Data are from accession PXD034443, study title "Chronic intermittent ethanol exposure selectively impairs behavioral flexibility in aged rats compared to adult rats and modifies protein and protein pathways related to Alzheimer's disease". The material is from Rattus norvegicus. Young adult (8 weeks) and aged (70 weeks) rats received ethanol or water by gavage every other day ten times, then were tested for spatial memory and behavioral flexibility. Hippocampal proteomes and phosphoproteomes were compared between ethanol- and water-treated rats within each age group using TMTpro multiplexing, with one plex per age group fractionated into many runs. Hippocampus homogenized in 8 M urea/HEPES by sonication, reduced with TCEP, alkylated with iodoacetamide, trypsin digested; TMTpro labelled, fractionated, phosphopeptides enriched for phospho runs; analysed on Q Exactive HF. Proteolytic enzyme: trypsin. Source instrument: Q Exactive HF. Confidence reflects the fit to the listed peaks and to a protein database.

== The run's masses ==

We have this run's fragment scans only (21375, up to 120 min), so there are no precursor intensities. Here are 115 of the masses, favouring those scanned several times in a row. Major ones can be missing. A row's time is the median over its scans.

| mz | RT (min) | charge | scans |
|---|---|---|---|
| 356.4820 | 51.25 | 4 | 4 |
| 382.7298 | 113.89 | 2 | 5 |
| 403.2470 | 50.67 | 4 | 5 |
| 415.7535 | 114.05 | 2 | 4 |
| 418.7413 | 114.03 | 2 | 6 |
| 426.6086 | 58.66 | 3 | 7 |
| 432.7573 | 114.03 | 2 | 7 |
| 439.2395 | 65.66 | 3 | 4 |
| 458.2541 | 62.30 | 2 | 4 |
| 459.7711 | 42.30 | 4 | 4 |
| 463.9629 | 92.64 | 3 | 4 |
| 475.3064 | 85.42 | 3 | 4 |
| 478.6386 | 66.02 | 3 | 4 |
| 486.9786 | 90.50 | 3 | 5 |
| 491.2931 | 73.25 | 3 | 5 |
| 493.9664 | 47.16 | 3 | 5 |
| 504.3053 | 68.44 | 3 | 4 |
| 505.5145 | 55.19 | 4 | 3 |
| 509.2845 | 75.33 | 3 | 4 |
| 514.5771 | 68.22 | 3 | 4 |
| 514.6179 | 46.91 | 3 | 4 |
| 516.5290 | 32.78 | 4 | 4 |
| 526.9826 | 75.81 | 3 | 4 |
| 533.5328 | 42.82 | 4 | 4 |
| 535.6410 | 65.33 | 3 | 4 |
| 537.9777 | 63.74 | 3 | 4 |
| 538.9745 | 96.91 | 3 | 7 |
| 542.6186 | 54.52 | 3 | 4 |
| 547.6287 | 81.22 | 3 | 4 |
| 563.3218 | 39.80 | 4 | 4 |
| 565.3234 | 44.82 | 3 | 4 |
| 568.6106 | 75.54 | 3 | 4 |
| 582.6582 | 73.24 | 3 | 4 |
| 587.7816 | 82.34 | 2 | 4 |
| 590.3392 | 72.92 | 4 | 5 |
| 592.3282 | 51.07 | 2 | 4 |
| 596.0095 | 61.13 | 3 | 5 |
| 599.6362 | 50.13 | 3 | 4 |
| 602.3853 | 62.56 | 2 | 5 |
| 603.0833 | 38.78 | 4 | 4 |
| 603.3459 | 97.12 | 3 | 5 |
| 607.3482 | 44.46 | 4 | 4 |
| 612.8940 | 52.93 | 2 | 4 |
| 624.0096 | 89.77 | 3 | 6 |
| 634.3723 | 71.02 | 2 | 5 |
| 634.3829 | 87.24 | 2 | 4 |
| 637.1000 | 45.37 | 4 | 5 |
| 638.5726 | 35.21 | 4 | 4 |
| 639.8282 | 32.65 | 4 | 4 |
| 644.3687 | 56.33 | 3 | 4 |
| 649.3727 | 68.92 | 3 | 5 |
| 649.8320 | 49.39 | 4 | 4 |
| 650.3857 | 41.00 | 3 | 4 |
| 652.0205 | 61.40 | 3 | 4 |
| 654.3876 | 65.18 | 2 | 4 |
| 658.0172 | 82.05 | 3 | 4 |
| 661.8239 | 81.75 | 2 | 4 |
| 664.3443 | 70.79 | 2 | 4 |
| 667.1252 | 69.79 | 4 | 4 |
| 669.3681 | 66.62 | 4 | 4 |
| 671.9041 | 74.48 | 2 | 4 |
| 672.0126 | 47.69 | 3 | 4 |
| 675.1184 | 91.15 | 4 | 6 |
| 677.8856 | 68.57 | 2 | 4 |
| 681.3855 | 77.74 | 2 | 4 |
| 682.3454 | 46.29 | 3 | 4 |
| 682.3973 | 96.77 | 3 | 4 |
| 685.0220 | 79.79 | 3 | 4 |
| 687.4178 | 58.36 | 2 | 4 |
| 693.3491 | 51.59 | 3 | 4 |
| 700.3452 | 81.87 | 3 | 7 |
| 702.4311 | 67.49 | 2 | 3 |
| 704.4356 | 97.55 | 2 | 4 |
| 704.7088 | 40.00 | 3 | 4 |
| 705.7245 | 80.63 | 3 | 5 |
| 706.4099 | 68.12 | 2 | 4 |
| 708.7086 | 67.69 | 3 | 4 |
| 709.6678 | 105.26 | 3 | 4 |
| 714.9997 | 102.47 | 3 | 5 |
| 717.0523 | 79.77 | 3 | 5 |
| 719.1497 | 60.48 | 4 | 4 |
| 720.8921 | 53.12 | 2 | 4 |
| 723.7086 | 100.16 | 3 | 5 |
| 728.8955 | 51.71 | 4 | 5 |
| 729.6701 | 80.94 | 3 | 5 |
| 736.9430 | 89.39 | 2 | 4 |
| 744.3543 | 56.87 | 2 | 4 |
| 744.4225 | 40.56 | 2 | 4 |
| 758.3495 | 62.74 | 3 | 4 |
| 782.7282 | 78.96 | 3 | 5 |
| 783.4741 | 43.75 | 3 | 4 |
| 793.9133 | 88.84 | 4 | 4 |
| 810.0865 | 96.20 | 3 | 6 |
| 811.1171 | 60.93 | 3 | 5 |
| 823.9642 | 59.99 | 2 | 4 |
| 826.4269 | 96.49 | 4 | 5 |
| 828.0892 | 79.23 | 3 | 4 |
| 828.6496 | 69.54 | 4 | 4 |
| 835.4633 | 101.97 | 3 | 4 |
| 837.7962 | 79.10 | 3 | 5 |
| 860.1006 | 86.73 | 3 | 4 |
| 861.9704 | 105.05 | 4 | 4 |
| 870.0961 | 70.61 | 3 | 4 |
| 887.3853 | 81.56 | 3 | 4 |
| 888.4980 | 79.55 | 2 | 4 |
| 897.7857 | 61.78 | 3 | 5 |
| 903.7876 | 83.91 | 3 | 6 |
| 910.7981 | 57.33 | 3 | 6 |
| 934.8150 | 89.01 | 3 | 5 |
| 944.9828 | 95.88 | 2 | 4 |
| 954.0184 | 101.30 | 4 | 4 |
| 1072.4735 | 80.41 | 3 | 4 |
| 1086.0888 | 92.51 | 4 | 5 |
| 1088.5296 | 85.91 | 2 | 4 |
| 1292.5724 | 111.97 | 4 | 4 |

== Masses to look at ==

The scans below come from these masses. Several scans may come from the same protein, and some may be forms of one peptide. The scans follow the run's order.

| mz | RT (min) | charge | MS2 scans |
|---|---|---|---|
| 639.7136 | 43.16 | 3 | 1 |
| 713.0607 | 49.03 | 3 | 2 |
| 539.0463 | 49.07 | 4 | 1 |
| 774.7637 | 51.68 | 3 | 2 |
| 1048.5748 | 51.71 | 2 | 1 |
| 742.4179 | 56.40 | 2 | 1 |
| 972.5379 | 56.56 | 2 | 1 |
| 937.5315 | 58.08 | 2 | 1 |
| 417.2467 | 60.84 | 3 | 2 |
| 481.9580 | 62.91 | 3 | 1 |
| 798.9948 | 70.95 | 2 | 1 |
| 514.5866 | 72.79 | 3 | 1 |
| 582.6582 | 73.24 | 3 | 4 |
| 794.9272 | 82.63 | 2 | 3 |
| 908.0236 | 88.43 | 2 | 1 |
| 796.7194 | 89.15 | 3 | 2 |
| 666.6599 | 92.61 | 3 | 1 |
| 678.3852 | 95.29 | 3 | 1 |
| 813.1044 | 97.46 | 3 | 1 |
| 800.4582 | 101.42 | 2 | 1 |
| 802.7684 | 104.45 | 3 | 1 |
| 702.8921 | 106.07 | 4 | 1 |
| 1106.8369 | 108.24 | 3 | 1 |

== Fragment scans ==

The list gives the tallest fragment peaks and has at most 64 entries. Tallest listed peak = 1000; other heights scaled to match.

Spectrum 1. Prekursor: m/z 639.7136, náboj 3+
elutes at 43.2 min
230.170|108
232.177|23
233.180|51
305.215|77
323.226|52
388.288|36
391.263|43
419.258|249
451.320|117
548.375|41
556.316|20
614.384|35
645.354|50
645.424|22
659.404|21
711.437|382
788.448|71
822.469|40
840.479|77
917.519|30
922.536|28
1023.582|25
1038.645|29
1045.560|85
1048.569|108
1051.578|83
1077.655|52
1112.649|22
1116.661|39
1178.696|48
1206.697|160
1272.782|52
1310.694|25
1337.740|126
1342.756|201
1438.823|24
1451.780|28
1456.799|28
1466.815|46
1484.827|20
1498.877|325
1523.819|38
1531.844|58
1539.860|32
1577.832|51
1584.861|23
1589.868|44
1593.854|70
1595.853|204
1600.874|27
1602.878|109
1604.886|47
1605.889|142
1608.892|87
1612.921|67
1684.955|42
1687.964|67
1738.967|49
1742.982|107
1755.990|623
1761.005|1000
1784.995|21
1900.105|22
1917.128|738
Fragment assignments:
451.320,y1 +K[TMTpro]
614.384,y2 +Y
711.437,y3 +P
840.479,y4 +E
1272.782,y5 +K[TMTpro]
1498.877,y7 +PE
419.258,b1 +[TMTpro]-N
645.354,b3 +PE
1077.655,b4 +K[TMTpro]
1206.697,b5 +E
1466.815,b7 +PY
822.469,y4-18
391.263,a1
1178.696,a5
1438.823,a7
1917.128,parent
659.404,int. PEK[TMTpro]
788.448,int. PEK[TMTpro]E
1048.569,int. PEK[TMTpro]EPY
305.215,whole tag
Match: [TMTpro]-NPEK[TMTpro]EPYK[TMTpro]
Conf.: 99%

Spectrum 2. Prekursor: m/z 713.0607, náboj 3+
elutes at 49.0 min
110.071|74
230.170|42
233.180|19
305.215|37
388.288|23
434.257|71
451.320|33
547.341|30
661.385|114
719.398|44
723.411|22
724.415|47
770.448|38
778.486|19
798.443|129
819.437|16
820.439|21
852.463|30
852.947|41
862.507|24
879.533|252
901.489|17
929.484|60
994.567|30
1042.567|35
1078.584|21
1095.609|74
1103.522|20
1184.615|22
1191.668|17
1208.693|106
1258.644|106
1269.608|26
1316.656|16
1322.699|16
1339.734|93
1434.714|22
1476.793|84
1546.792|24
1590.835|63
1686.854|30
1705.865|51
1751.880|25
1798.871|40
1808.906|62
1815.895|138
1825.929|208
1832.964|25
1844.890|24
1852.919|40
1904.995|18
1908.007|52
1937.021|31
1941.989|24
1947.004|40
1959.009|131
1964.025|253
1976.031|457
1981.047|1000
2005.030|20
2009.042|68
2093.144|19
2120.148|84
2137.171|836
Fragment assignments:
451.320,y1 +K[TMTpro]
778.486,y4 +GNR
879.533,y5 +T
994.567,y6 +D
1095.609,y7 +T
1208.693,y8 +L
1339.734,y9 +M
1476.793,y10 +H
1590.835,y11 +N
852.463,y12^2+ +L
434.257,b1 +[TMTpro]-E
547.341,b2 +L
661.385,b3 +N
798.443,b4 +H
929.484,b5 +M
1042.567,b6 +L
1258.644,b8 +TD
1686.854,b12
862.507,y5-17
1078.584,y7-17
1191.668,y8-17
1322.699,y9-17
770.448,a4
901.489,a5
2137.171,parent
110.071,imm. H
305.215,whole tag
Match: [TMTpro]-ELNHMLTDTGNRK[TMTpro]
Conf.: 99%

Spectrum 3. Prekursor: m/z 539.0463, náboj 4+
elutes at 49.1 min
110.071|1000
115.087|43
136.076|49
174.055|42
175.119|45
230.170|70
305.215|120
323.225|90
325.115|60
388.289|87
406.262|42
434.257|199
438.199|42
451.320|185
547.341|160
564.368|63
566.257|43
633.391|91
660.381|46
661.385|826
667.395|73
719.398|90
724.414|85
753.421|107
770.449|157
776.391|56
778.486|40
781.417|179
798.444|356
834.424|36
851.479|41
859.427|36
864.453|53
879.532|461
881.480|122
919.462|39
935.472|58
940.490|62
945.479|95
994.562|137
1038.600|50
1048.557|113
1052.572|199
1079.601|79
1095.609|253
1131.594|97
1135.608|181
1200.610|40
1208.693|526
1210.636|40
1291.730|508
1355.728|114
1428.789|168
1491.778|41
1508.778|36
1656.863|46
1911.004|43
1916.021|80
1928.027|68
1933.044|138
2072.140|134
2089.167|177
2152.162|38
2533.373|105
Against scan 2, this peptide measures about 16.00 Da heavier. Shared peaks include scan 2's b3, b4, y1, y4, y5, y6, y7 and y8. Moved by the same mass: that scan's b5 to 945.479, y9 to 1355.728.
Fragment assignments:
451.320,y1 +K[TMTpro]
778.486,y4 +GNR
879.532,y5 +T
994.562,y6 +D
1095.609,y7 +T
1208.693,y8 +L
1355.728,y9 +M[Oxidation]
434.257,b1 +[TMTpro]-E
547.341,b2 +L
661.385,b3 +N
798.444,b4 +H
945.479,b5 +M[Oxidation]
1291.730,y9-64
1428.789,y10-64
781.417,b4-17
881.480,b5-64
1210.636,b8-64
406.262,a1
633.391,a3
770.449,a4
110.071,imm. H
305.215,whole tag
Match: [TMTpro]-ELNHM[Oxidation]LTDTGNRK[TMTpro]
Conf.: 99%

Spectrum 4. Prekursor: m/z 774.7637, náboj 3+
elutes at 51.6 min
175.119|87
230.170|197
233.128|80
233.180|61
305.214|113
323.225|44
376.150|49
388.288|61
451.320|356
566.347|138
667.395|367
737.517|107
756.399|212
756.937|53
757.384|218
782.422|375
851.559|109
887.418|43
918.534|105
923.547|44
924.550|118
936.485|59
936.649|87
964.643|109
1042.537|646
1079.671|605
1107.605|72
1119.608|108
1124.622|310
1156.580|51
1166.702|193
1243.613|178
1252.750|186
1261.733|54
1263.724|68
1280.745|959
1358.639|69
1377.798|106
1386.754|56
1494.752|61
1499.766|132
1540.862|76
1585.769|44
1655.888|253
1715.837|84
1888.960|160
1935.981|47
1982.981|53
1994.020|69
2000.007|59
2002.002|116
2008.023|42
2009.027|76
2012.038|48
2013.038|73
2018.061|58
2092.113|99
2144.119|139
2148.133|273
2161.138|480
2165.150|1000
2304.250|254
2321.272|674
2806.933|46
Fragment assignments:
451.320,y1 +K[TMTpro]
566.347,y2 +D
667.395,y3 +T
782.422,y4 +D
1042.537,y6 +PY
1156.580,y7 +N
1243.613,y8 +S
1358.639,y9 +D
1585.769,y11 +NI
737.517,b1 +[TMTpro]-K[TMTpro]
851.559,b2 +N
964.643,b3 +I
1079.671,b4 +D
1166.702,b5 +S
1280.745,b6 +N
1377.798,b7 +P
1540.862,b8 +Y
1655.888,b9 +D
936.485,b11^2+ +TD
1263.724,b6-17
936.649,a3
1252.750,a6
376.150,int. PYD
305.214,whole tag
Match: [TMTpro]-K[TMTpro]NIDSNPYDTDK[TMTpro]
Conf.: 99%

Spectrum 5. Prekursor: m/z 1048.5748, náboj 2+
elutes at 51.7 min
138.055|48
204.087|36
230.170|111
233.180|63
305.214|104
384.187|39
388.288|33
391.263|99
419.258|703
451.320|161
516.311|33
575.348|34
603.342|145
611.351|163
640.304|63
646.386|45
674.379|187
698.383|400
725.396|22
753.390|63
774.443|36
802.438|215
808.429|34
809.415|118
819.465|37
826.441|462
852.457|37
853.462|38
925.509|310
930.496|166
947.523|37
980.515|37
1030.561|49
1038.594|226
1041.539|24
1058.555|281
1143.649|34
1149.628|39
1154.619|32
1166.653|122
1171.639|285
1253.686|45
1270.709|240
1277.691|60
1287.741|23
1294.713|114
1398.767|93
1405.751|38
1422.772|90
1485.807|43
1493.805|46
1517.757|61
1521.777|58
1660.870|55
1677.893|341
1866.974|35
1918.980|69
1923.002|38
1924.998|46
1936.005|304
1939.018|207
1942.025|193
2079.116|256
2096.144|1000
Fragment assignments:
451.320,y1 +K[TMTpro]
611.351,y2 +C[Carbamidomethyl]
698.383,y3 +S
826.441,y4 +Q
925.509,y5 +V
1038.594,y6 +L
1166.653,y7 +Q
1294.713,y8 +Q
1422.772,y9 +Q
1493.805,y10 +A
1677.893,y12 +PS
419.258,b1 +[TMTpro]-N
516.311,b2 +P
603.342,b3 +S
674.379,b4 +A
802.438,b5 +Q
930.496,b6 +Q
1058.555,b7 +Q
1171.639,b8 +L
1270.709,b9 +V
1398.767,b10 +Q
1485.807,b11 +S
808.429,y4-18
809.415,y4-17
1149.628,y7-17
1277.691,y8-17
1405.751,y9-17
1660.870,y12-17
1041.539,b7-17
1154.619,b8-17
1253.686,b9-17
391.263,a1
575.348,a3
646.386,a4
774.443,a5
1030.561,a7
1143.649,a8
2096.144,parent
384.187,int. PSAQ
640.304,int. PSAQQQ
305.214,whole tag
Match: [TMTpro]-NPSAQQQLVQSC[Carbamidomethyl]K[TMTpro]
Conf.: 99%

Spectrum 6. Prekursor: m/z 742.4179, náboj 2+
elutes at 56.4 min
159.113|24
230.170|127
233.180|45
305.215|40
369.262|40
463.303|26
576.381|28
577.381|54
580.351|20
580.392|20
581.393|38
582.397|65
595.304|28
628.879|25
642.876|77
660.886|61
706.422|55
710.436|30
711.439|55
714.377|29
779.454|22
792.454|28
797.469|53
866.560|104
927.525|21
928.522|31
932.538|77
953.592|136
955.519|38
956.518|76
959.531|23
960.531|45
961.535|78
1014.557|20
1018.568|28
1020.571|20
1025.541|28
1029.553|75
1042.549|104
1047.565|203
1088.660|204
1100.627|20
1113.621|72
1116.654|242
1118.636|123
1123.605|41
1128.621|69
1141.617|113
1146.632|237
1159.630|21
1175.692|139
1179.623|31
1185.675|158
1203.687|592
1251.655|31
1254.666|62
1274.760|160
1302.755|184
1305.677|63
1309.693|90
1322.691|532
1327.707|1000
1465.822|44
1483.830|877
Fragment assignments:
866.560,b2 +[TMTpro]-K[TMTpro]E
953.592,b3 +S
1116.654,b4 +Y
1203.687,b5 +S
1302.755,b6 +V
1185.675,b5-18
642.876,b6-18^2+
1088.660,a4
1175.692,a5
1274.760,a6
1483.830,parent
305.215,whole tag
Match: [TMTpro]-K[TMTpro]ESYSVY
Conf.: 90%

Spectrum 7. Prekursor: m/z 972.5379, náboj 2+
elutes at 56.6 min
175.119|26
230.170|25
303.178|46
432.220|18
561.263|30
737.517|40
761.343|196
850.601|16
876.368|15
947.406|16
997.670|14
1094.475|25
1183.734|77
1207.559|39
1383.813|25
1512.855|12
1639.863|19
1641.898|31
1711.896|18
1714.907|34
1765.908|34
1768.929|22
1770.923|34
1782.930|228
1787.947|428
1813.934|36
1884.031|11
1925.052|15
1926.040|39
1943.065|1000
Fragment assignments:
175.119,y1 +R
303.178,y2 +Q
432.220,y3 +E
561.263,y4 +E
761.343,y6 +AE
876.368,y7 +D
947.406,y8 +A
1094.475,y9 +F
1207.559,y10 +L
737.517,b1 +[TMTpro]-K[TMTpro]
850.601,b2 +L
997.670,b3 +F
1183.734,b5 +AD
1383.813,b7 +AE
1512.855,b8 +E
1641.898,b9 +E
Match: [TMTpro]-K[TMTpro]LFADAEEEQR
Conf.: 99%

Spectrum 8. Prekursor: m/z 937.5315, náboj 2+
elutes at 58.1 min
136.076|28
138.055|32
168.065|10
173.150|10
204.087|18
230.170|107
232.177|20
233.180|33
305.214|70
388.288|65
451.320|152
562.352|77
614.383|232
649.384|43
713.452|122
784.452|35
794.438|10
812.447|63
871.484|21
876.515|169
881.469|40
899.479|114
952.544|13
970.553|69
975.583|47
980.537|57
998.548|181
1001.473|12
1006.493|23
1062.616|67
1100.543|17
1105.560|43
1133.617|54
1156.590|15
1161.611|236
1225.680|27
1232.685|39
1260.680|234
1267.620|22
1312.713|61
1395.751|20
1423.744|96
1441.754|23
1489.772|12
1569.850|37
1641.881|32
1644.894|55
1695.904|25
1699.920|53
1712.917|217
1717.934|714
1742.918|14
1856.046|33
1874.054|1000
Fragment assignments:
451.320,y1 +K[TMTpro]
614.383,y2 +Y
713.452,y3 +V
876.515,y4 +Y
975.583,y5 +V
1062.616,y6 +S
1225.680,y7 +Y
1312.713,y8 +S
1441.754,y9 +E
562.352,b2 +K[TMTpro]E
649.384,b3 +S
812.447,b4 +Y
899.479,b5 +S
998.548,b6 +V
1161.611,b7 +Y
1260.680,b8 +V
1423.744,b9 +Y
794.438,b4-18
881.469,b5-18
980.537,b6-18
784.452,a4
871.484,a5
970.553,a6
1133.617,a7
1232.685,a8
1395.751,a9
1874.054,parent
136.076,imm. Y
305.214,whole tag
Match: K[TMTpro]ESYSVYVYK[TMTpro]
Conf.: 70%
Close rivals: [TMTpro]-KESYSVYVYK[TMTpro] - 25%

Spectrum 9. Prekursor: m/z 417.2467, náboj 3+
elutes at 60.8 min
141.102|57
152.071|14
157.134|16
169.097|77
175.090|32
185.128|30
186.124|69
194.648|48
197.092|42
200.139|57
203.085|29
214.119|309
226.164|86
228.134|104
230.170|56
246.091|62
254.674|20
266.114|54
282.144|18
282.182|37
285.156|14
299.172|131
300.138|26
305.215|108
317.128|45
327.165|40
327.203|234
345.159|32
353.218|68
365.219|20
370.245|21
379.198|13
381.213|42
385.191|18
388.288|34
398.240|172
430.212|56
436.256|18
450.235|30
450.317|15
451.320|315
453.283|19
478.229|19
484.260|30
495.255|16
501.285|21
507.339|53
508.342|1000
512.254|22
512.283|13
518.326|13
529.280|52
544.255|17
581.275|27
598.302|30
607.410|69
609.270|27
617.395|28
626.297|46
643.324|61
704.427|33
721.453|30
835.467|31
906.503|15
Fragment assignments: no assignments
Match: no reliable match

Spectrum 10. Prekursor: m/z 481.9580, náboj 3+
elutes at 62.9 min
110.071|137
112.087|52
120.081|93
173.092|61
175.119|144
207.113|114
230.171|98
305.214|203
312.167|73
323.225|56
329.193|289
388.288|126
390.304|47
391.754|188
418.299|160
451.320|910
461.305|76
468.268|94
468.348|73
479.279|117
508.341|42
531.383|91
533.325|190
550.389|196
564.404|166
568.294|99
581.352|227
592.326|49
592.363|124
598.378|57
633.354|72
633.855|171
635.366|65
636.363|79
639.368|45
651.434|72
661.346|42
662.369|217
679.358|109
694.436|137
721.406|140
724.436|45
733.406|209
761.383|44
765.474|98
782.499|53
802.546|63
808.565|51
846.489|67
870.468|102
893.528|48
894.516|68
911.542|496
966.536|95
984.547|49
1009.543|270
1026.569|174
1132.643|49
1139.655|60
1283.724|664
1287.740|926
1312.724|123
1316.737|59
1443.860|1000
Fragment assignments:
175.119,y1 +R
329.193,y3 +PG
598.378,y5 +LR
782.499,y7 +AL
391.754,y7^2+
911.542,y8 +E
1026.569,y9 +D
418.299,b1 +[TMTpro]-I
533.325,b2 +D
662.369,b3 +E
733.406,b4 +A
846.489,b5 +L
312.167,y3-17
468.268,y4-17
581.352,y5-17
694.436,y6-17
765.474,y7-17
893.528,y8-18
894.516,y8-17
1009.543,y9-17
390.304,a1
1443.860,parent
112.087,imm. R-17
305.214,whole tag
Match: [TMTpro]-IDEALLRPGR
Conf.: 99%

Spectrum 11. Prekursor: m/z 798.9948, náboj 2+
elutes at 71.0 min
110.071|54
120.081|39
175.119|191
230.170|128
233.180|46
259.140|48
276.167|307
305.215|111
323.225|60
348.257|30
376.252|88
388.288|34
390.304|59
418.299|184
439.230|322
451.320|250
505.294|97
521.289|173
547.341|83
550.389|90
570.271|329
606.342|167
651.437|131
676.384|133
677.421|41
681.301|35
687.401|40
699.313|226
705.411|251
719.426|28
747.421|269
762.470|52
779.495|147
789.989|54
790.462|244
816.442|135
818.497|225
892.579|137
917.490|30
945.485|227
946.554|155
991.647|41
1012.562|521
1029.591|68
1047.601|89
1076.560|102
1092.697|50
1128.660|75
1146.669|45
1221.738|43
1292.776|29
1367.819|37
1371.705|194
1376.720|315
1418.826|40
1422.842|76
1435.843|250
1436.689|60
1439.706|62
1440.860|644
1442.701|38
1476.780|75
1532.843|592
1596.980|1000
Fragment assignments:
451.320,y1 +K[TMTpro]
550.389,y2 +V
651.437,y3 +T
779.495,y4 +Q
892.579,y5 +I
991.647,y6 +V
1092.697,y7 +T
1221.738,y8 +E
376.252,b1 +[TMTpro]-A
505.294,b2 +E
606.342,b3 +T
705.411,b4 +V
818.497,b5 +I
946.554,b6 +Q
1047.601,b7 +T
1146.669,b8 +V
762.470,y4-17
687.401,b4-18
1029.591,b7-18
1128.660,b8-18
348.257,a1
789.989,parent-18^2+
1596.980,parent
305.215,whole tag
Match: [TMTpro]-AETVIQTVK[TMTpro]
Conf.: 99%

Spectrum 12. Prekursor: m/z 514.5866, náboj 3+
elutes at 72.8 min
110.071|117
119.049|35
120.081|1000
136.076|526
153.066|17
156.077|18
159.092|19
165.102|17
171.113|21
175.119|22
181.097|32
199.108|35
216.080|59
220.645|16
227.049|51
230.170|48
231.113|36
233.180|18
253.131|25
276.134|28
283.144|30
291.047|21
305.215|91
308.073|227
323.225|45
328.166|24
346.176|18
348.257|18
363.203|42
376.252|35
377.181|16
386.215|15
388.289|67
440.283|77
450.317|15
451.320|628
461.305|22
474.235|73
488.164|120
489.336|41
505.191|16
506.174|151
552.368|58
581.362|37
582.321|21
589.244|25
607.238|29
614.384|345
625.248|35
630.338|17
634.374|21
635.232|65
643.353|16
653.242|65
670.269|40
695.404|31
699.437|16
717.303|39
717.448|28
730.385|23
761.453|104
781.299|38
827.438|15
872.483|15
Fragment assignments:
451.320,y1 +K[TMTpro]
614.384,y2 +Y
761.453,y3 +F
308.073,b2 +C[Carbamidomethyl]M[Oxidation]
506.174,b4 +PT
653.242,b5 +F
781.299,b6 +Q
872.483,y4-17
488.164,b4-18
589.244,b5-64
635.232,b5-18
717.303,b6-64
625.248,a5
171.113,int. PT-28
181.097,int. PT-18
199.108,int. PT
276.134,int. FQ
328.166,int. PTF-18
346.176,int. PTF
377.181,int. TFQ
474.235,int. PTFQ
120.081,imm. F
136.076,imm. Y
305.215,whole tag
Match: C[Carbamidomethyl]M[Oxidation]PTFQFYK[TMTpro]
Conf.: 99%

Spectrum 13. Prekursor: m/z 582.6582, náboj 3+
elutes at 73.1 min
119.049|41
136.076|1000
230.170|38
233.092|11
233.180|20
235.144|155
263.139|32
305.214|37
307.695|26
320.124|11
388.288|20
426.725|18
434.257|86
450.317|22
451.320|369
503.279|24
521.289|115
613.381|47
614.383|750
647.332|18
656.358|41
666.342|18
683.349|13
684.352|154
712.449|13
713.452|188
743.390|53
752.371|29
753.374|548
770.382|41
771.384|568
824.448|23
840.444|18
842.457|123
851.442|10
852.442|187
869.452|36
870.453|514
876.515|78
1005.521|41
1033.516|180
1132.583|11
Fragment assignments:
451.320,y1 +K[TMTpro]
614.383,y2 +Y
307.695,y2^2+
713.452,y3 +V
876.515,y4 +Y
434.257,b1 +[TMTpro]-E
521.289,b2 +S
684.352,b3 +Y
771.384,b4 +S
870.453,b5 +V
1033.516,b6 +Y
1132.583,b7 +V
503.279,b2-18
666.342,b3-18
753.374,b4-18
852.442,b5-18
656.358,a3
743.390,a4
842.457,a5
1005.521,a6
235.144,int. VY-28
263.139,int. VY
136.076,imm. Y
305.214,whole tag
Match: [TMTpro]-ESYSVYVYK[TMTpro]
Conf.: 99%

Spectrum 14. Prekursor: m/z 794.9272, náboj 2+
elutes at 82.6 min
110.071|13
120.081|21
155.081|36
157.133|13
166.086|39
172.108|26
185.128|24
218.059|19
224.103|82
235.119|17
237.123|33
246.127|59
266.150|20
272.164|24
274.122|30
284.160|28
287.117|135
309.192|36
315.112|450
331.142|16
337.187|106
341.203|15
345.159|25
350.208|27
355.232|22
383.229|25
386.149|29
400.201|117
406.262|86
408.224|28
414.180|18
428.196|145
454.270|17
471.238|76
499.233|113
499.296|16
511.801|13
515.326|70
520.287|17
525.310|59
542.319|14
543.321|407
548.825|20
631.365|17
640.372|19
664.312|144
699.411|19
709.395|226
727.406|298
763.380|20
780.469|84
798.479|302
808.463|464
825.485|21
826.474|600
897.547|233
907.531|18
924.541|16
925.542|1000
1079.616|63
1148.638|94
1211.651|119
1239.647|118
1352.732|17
Fragment assignments:
166.086,y1 +F
237.123,y2 +A
350.208,y3 +I
664.312,y6 +PGC[Carbamidomethyl]
763.380,y7 +V
406.262,b1 +[TMTpro]-T
543.321,b2 +H
640.372,b3 +P
727.406,b4 +S
826.474,b5 +V
925.542,b6 +V
511.801,b7^2+ +P
1079.616,b8 +G
1239.647,b9 +C[Carbamidomethyl]
1352.732,b10 +I
525.310,b2-18
709.395,b4-18
808.463,b5-18
907.531,b6-18
454.270,b6-18^2+
515.326,a2
699.411,a4
798.479,a5
897.547,a6
1211.651,a9
155.081,int. PG
157.133,int. IA-28
185.128,int. IA
218.059,int. GC[Carbamidomethyl]
235.119,int. HP
246.127,int. C[Carbamidomethyl]I-28
266.150,int. PSV-18
274.122,int. C[Carbamidomethyl]I
284.160,int. PSV
315.112,int. PGC[Carbamidomethyl]
331.142,int. GC[Carbamidomethyl]I
345.159,int. C[Carbamidomethyl]IA
383.229,int. PSVV
414.180,int. VPGC[Carbamidomethyl]
428.196,int. PGC[Carbamidomethyl]I
499.233,int. PGC[Carbamidomethyl]IA
110.071,imm. H
120.081,imm. F
Match: [TMTpro]-THPSVVPGC[Carbamidomethyl]IAF
Conf.: 99%

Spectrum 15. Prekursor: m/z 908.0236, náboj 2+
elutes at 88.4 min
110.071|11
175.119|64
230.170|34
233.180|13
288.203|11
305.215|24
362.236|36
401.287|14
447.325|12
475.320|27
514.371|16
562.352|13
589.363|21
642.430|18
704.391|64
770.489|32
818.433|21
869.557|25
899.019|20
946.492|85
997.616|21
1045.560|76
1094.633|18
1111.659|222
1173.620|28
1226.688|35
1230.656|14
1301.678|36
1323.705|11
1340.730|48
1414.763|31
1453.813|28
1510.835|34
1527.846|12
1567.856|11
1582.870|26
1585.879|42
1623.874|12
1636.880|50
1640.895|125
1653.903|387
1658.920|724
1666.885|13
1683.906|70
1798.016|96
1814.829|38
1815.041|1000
Fragment assignments:
175.119,y1 +R
288.203,y2 +L
401.287,y3 +L
514.371,y4 +L
642.430,y5 +Q
770.489,y6 +Q
869.557,y7 +V
997.616,y8 +Q
1111.659,y9 +N
1226.688,y10 +D
1340.730,y11 +N
1453.813,y12 +L
362.236,b1 +[TMTpro]-G
475.320,b2 +L
589.363,b3 +N
704.391,b4 +D
818.433,b5 +N
946.492,b6 +Q
1045.560,b7 +V
1173.620,b8 +Q
1301.678,b9 +Q
1414.763,b10 +L
1527.846,b11 +L
1094.633,y9-17
1323.705,y11-17
447.325,a2
899.019,parent-18^2+
1815.041,parent
305.215,whole tag
Match: [TMTpro]-GLNDNQVQQLLLR
Conf.: 99%

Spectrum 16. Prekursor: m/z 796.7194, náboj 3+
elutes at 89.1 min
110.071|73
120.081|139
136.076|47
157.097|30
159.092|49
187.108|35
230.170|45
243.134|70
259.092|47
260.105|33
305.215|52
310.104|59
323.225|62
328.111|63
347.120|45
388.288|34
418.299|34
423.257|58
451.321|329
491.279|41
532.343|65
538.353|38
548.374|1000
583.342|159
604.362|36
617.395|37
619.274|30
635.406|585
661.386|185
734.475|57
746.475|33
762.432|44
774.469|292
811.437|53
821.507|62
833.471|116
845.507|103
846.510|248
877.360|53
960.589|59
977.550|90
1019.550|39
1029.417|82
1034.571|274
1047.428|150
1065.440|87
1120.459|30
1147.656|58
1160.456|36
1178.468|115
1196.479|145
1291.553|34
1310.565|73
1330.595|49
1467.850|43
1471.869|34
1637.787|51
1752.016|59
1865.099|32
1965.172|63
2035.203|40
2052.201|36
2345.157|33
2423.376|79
Fragment assignments:
451.321,y1 +K[TMTpro]
548.374,y2 +P
635.406,y3 +S
734.475,y4 +V
821.507,y5 +S
619.274,b6
877.360,b8 +EE
1065.440,b10 +ST
1196.479,b11 +M
617.395,y3-18
1047.428,b10-18
1178.468,b11-18
1291.553,b12-18
187.108,int. SV
243.134,int. LE
259.092,int. EE
120.081,imm. F
305.215,whole tag
Match: FGLEGDEESTMLEESVSPK[TMTpro]
Conf.: 99%

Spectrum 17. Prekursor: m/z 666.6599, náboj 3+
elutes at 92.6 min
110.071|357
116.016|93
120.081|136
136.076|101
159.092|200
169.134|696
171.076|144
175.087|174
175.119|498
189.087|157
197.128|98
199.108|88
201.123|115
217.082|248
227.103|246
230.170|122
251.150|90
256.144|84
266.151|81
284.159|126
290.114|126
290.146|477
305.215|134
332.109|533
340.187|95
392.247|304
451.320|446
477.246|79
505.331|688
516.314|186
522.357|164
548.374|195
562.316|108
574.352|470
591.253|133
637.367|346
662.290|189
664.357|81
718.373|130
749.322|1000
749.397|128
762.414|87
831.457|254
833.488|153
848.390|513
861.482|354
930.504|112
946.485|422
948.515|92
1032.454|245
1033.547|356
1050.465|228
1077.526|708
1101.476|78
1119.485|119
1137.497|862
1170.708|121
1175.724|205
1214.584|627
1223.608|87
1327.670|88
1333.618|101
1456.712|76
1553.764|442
Fragment assignments:
175.119,y1 +R
290.146,y2 +D
591.253,y4 +WD
662.290,y5 +A
749.322,y6 +S
848.390,y7 +V
1050.465,y8 +W[Oxidation]
1137.497,y9 +S
1333.618,y11 +PV
392.247,b1 +[TMTpro]-S
505.331,b2 +L
762.414,b4 +C[Carbamidomethyl]P
861.482,b5 +V
948.515,b6 +S
1032.454,y8-18
1119.485,y9-18
930.504,b6-18
637.367,a3
833.488,a5
169.134,int. PV-28
197.128,int. PV
266.151,int. PVS-18
284.159,int. PVS
290.114,int. SW[Oxidation]
159.092,imm. W
305.215,whole tag
Match: [TMTpro]-SLC[Carbamidomethyl]PVSW[Oxidation]VSAWDDR
Conf.: 90%

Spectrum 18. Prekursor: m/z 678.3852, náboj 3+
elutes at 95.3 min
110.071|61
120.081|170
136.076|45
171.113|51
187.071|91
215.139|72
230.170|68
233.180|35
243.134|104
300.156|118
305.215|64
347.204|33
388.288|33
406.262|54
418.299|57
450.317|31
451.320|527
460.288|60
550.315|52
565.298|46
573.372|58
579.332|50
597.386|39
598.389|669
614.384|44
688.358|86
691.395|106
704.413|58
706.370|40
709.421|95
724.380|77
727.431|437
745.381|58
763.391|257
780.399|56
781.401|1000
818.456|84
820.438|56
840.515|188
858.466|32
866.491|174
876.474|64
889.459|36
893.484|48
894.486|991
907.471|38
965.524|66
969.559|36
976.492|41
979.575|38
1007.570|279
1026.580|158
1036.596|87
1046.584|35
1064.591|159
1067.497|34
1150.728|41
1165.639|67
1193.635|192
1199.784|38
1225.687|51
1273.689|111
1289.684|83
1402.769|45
Fragment assignments:
451.320,y1 +K[TMTpro]
598.389,y2 +F
727.431,y3 +E
840.515,y4 +L
969.559,y5 +E
1026.580,y6 +G
406.262,b1 +[TMTpro]-T
550.315,b3 +SG
724.380,b5 +SS
781.401,b6 +G
894.486,b7 +L
1007.570,b8 +L
1064.591,b9 +G
1193.635,b10 +E
709.421,y3-18
706.370,b5-18
763.391,b6-18
876.474,b7-18
1046.584,b9-18
866.491,a7
979.575,a8
1036.596,a9
1165.639,a10
171.113,int. GL
187.071,int. GE
215.139,int. EL-28
243.134,int. EL
300.156,int. LGE
120.081,imm. F
305.215,whole tag
Match: [TMTpro]-TSGSSGLLGELEFK[TMTpro]
Conf.: 99%
Probably mixed in: [TMTpro]-LGTDESC[Carbamidomethyl]FNMILATR [z=3] - y3 347.204, y4 460.288, y5 573.372, b4 691.395, y6 704.413, y7 818.456, b5 820.438, b6 907.471, y8 965.524, b7 1067.497

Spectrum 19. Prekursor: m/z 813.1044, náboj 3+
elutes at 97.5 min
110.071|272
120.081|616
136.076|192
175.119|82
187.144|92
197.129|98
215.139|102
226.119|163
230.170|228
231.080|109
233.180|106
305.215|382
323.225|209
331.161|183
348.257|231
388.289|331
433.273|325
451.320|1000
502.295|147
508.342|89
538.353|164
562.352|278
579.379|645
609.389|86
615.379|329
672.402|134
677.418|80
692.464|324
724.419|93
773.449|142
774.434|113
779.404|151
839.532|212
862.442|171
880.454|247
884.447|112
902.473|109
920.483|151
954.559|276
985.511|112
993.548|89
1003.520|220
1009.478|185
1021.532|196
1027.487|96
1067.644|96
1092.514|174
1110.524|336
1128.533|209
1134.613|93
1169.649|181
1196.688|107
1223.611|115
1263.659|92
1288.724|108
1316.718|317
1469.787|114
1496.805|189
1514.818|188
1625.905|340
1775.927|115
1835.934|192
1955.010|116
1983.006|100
Fragment assignments:
451.320,y1 +K[TMTpro]
579.379,y2 +Q
692.464,y3 +L
839.532,y4 +F
954.559,y5 +D
1067.644,y6 +I
1196.688,y7 +E
433.273,b1 +[TMTpro]-Q
1027.487,b6
1128.533,b7 +T
562.352,y2-17
1009.478,b6-18
1110.524,b7-18
1223.611,b8-18
120.081,imm. F
305.215,whole tag
Match: [TMTpro]-QC[Carbamidomethyl]IGTM[Dioxidation]TIEIDFLQK[TMTpro]
Conf.: 80%

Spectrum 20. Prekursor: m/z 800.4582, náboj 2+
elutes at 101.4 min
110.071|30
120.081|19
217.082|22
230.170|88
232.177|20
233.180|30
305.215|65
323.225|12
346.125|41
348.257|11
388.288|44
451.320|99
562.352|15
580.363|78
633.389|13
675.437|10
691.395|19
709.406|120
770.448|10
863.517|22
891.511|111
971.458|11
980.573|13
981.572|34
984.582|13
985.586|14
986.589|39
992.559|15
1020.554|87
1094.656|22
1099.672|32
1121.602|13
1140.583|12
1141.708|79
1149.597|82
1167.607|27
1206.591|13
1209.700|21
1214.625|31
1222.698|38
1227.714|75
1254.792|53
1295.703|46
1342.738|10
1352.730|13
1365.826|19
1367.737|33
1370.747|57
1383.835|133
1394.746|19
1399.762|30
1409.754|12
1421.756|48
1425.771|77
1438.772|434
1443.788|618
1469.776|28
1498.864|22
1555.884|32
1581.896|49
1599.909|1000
Fragment assignments:
451.320,y1 +K[TMTpro]
580.363,y2 +E
709.406,y3 +E
1167.607,y7
562.352,b2 +K[TMTpro]E
891.511,b5 +VTE
1020.554,b6 +E
1149.597,b7 +E
691.395,y3-18
863.517,a5
992.559,a6
1121.602,a7
1599.909,parent
305.215,whole tag
Match: K[TMTpro]EVTEEEK[TMTpro]
Conf.: 45%
Close rivals: [TMTpro]-KEVTEEEK[TMTpro] - 20%

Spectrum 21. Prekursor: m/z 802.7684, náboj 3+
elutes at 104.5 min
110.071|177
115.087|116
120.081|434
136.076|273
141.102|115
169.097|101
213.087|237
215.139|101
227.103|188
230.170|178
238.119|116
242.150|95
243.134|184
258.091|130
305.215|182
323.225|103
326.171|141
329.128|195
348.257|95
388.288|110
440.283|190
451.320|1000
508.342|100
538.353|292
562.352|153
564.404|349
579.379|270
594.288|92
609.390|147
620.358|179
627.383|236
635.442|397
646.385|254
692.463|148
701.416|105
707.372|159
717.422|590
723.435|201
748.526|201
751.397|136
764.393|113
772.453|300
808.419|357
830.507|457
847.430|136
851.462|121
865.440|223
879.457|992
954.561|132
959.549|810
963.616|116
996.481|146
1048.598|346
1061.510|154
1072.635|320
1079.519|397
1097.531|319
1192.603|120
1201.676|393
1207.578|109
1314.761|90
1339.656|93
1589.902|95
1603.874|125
Fragment assignments:
451.320,y1 +K[TMTpro]
579.379,y2 +Q
692.463,y3 +L
954.561,y5 +DF
594.288,b2 +[TMTpro]-Q[Deamidated]C[Carbamidomethyl]
707.372,b3 +I
764.393,b4 +G
865.440,b5 +T
996.481,b6 +M
1097.531,b7 +T
1339.656,b9 +IE
562.352,y2-17
646.385,y8-18^2+
847.430,b5-18
1079.519,b7-18
1192.603,b8-18
120.081,imm. F
305.215,whole tag
Match: [TMTpro]-Q[Deamidated]C[Carbamidomethyl]IGTMTIEIDFLQK[TMTpro]
Conf.: 99%

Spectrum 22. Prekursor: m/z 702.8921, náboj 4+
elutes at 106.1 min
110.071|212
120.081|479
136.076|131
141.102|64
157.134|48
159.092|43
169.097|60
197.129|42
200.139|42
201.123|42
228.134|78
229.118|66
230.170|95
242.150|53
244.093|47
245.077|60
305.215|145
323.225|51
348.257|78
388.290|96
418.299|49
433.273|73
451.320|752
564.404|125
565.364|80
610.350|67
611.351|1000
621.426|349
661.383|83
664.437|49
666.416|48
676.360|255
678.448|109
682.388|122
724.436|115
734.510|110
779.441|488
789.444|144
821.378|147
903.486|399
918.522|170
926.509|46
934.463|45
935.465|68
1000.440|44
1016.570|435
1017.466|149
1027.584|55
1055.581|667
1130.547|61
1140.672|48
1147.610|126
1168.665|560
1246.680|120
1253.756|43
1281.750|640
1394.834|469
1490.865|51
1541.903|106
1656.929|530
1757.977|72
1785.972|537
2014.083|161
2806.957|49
Fragment assignments:
451.320,y1 +K[TMTpro]
611.351,y2 +C[Carbamidomethyl]
724.436,y3 +I
418.299,b1 +[TMTpro]-L
661.383,b4 +GAN[Deamidated]
918.522,b7 +SGL
1055.581,b8 +H
1168.665,b9 +I
1281.750,b10 +I
1394.834,b11 +I
1541.903,b12 +F
1656.929,b13 +D
1785.972,b14 +E
2014.083,b16 +ID
1027.584,a8
1140.672,a9
1253.756,a10
1757.977,a14
201.123,int. ID-28
229.118,int. ID
244.093,int. GAN[Deamidated]
245.077,int. DE
110.071,imm. H
120.081,imm. F
305.215,whole tag
Match: [TMTpro]-LGAN[Deamidated]SGLHIIIFDEIDAIC[Carbamidomethyl]K[TMTpro]
Conf.: 95%

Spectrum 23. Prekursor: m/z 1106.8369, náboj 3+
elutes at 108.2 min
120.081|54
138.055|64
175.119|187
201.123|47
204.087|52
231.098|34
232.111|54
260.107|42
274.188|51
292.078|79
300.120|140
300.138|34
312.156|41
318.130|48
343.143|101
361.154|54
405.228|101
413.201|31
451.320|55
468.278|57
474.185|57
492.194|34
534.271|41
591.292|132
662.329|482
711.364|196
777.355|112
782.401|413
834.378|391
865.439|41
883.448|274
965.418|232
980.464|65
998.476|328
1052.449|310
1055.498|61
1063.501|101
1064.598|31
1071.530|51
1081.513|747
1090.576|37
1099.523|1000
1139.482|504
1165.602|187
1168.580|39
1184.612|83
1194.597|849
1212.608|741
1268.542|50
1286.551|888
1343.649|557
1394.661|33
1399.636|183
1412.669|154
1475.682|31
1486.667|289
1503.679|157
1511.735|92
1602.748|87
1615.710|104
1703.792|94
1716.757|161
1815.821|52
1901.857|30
Fragment assignments:
175.119,y1 +R
274.188,y2 +V
405.228,y3 +M
534.271,y4 +E
591.292,y5 +G
662.329,y6 +A
777.355,y7 +D
834.378,y8 +G
965.418,y9 +M
1052.449,y10 +S
1139.482,y11 +S
1286.551,y12 +F
1399.636,y13 +I
1486.667,y14 +S
1615.710,y15 +E
1716.757,y16 +T
1815.821,y17 +V
468.278,b1 +[TMTpro]-Y
711.364,b3 +DQ
782.401,b4 +A
883.448,b5 +T
998.476,b6 +D
1099.523,b7 +T
1212.608,b8 +I
1343.649,b9 +M
1503.679,b10 +C[Carbamidomethyl]
1602.748,b11 +V
1703.792,b12 +T
1268.542,y12-18
865.439,b5-18
980.464,b6-18
1081.513,b7-18
1194.597,b8-18
1901.857,b14-18
1071.530,a7
1184.612,a8
1475.682,a10
201.123,int. VT
231.098,int. TE
232.111,int. C[Carbamidomethyl]V-28
260.107,int. C[Carbamidomethyl]V
292.078,int. MC[Carbamidomethyl]
300.120,int. TDT-18
318.130,int. TDT
343.143,int. C[Carbamidomethyl]VT-18
361.154,int. C[Carbamidomethyl]VT
492.194,int. MC[Carbamidomethyl]VT
120.081,imm. F
Match: [TMTpro]-YDQATDTIMC[Carbamidomethyl]VTESIFSSMGDAGEMVR
Conf.: 99%

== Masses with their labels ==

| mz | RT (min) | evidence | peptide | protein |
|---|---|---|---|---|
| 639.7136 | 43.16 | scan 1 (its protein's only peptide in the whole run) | [TMTpro]-NPEK[TMTpro]EPYK[TMTpro] | Kifbp (rests on one peptide) |
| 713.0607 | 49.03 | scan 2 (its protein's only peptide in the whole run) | [TMTpro]-ELNHMLTDTGNRK[TMTpro] | S100a16 (rests on one peptide) |
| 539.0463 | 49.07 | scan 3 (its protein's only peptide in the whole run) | [TMTpro]-ELNHM[Oxidation]LTDTGNRK[TMTpro] | S100a16 (rests on one peptide) |
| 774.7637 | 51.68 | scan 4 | [TMTpro]-K[TMTpro]NIDSNPYDTDK[TMTpro] | Nsf |
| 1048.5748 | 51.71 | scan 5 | [TMTpro]-NPSAQQQLVQSC[Carbamidomethyl]K[TMTpro] | Tln2 |
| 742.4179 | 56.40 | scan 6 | [TMTpro]-K[TMTpro]ESYSVY | Histone H2B type 1 (Q00715) |
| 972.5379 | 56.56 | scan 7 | [TMTpro]-K[TMTpro]LFADAEEEQR | Nsf |
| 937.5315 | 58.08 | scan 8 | K[TMTpro]ESYSVYVYK[TMTpro] (site uncertain) | Histone H2B type 1 (Q00715) |
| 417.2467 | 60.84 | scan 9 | unknown | - |
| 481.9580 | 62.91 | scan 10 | [TMTpro]-IDEALLRPGR | Nsf |
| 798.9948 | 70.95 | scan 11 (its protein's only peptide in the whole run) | [TMTpro]-AETVIQTVK[TMTpro] | Dop1a (rests on one peptide) |
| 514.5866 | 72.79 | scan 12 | C[Carbamidomethyl]M[Oxidation]PTFQFYK[TMTpro] | Txn |
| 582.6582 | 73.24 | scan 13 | [TMTpro]-ESYSVYVYK[TMTpro] | Histone H2B type 1 (Q00715) |
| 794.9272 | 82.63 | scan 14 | [TMTpro]-THPSVVPGC[Carbamidomethyl]IAF | Nsf |
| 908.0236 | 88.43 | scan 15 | [TMTpro]-GLNDNQVQQLLLR | Arfgef3 |
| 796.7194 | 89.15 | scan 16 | FGLEGDEESTMLEESVSPK[TMTpro] | Tln2 |
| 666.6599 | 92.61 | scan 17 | [TMTpro]-SLC[Carbamidomethyl]PVSW[Oxidation]VSAWDDR | Cox6b1 |
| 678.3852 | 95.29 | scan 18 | [TMTpro]-TSGSSGLLGELEFK[TMTpro] | Arfgef3 |
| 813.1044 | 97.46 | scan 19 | [TMTpro]-QC[Carbamidomethyl]IGTM[Dioxidation]TIEIDFLQK[TMTpro] (uncertain) | Nsf, if the peptide is right |
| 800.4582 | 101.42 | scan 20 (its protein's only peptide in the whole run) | K[TMTpro]EVTEEEK[TMTpro] (only a guess) | Hdac1, if the peptide is right (rests on one peptide) |
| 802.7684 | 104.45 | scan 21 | [TMTpro]-Q[Deamidated]C[Carbamidomethyl]IGTMTIEIDFLQK[TMTpro] | Nsf |
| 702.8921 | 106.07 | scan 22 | [TMTpro]-LGAN[Deamidated]SGLHIIIFDEIDAIC[Carbamidomethyl]K[TMTpro] | Nsf |
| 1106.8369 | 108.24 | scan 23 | [TMTpro]-YDQATDTIMC[Carbamidomethyl]VTESIFSSMGDAGEMVR | Tln2 |

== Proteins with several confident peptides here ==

- Scans 4, 7, 10, 14, 21 and 22: 6 peptides of Vesicle-fusing ATPase (Nsf, Q9QUL6). These scans cover residues 51-62, 90-116, 304-314, 316-335 and 379-388 of its 744 residues. Scan 19 may belong here too.
- Scans 5, 16 and 23: 3 peptides of Talin 2 (Tln2, D3ZA84). These scans cover residues 414-432, 803-829 and 949-961 of its 2559 residues.
- Scans 6, 8 and 13: 3 peptides of Histone H2B type 1 (Q00715). These scans cover residues 35-44 of its 125 residues.
- Scans 15 and 18: 2 peptides of ARFGEF family member 3 (Arfgef3, A0A8I5ZMK5). These scans cover residues 445-457 and 1043-1056 of its 2171 residues.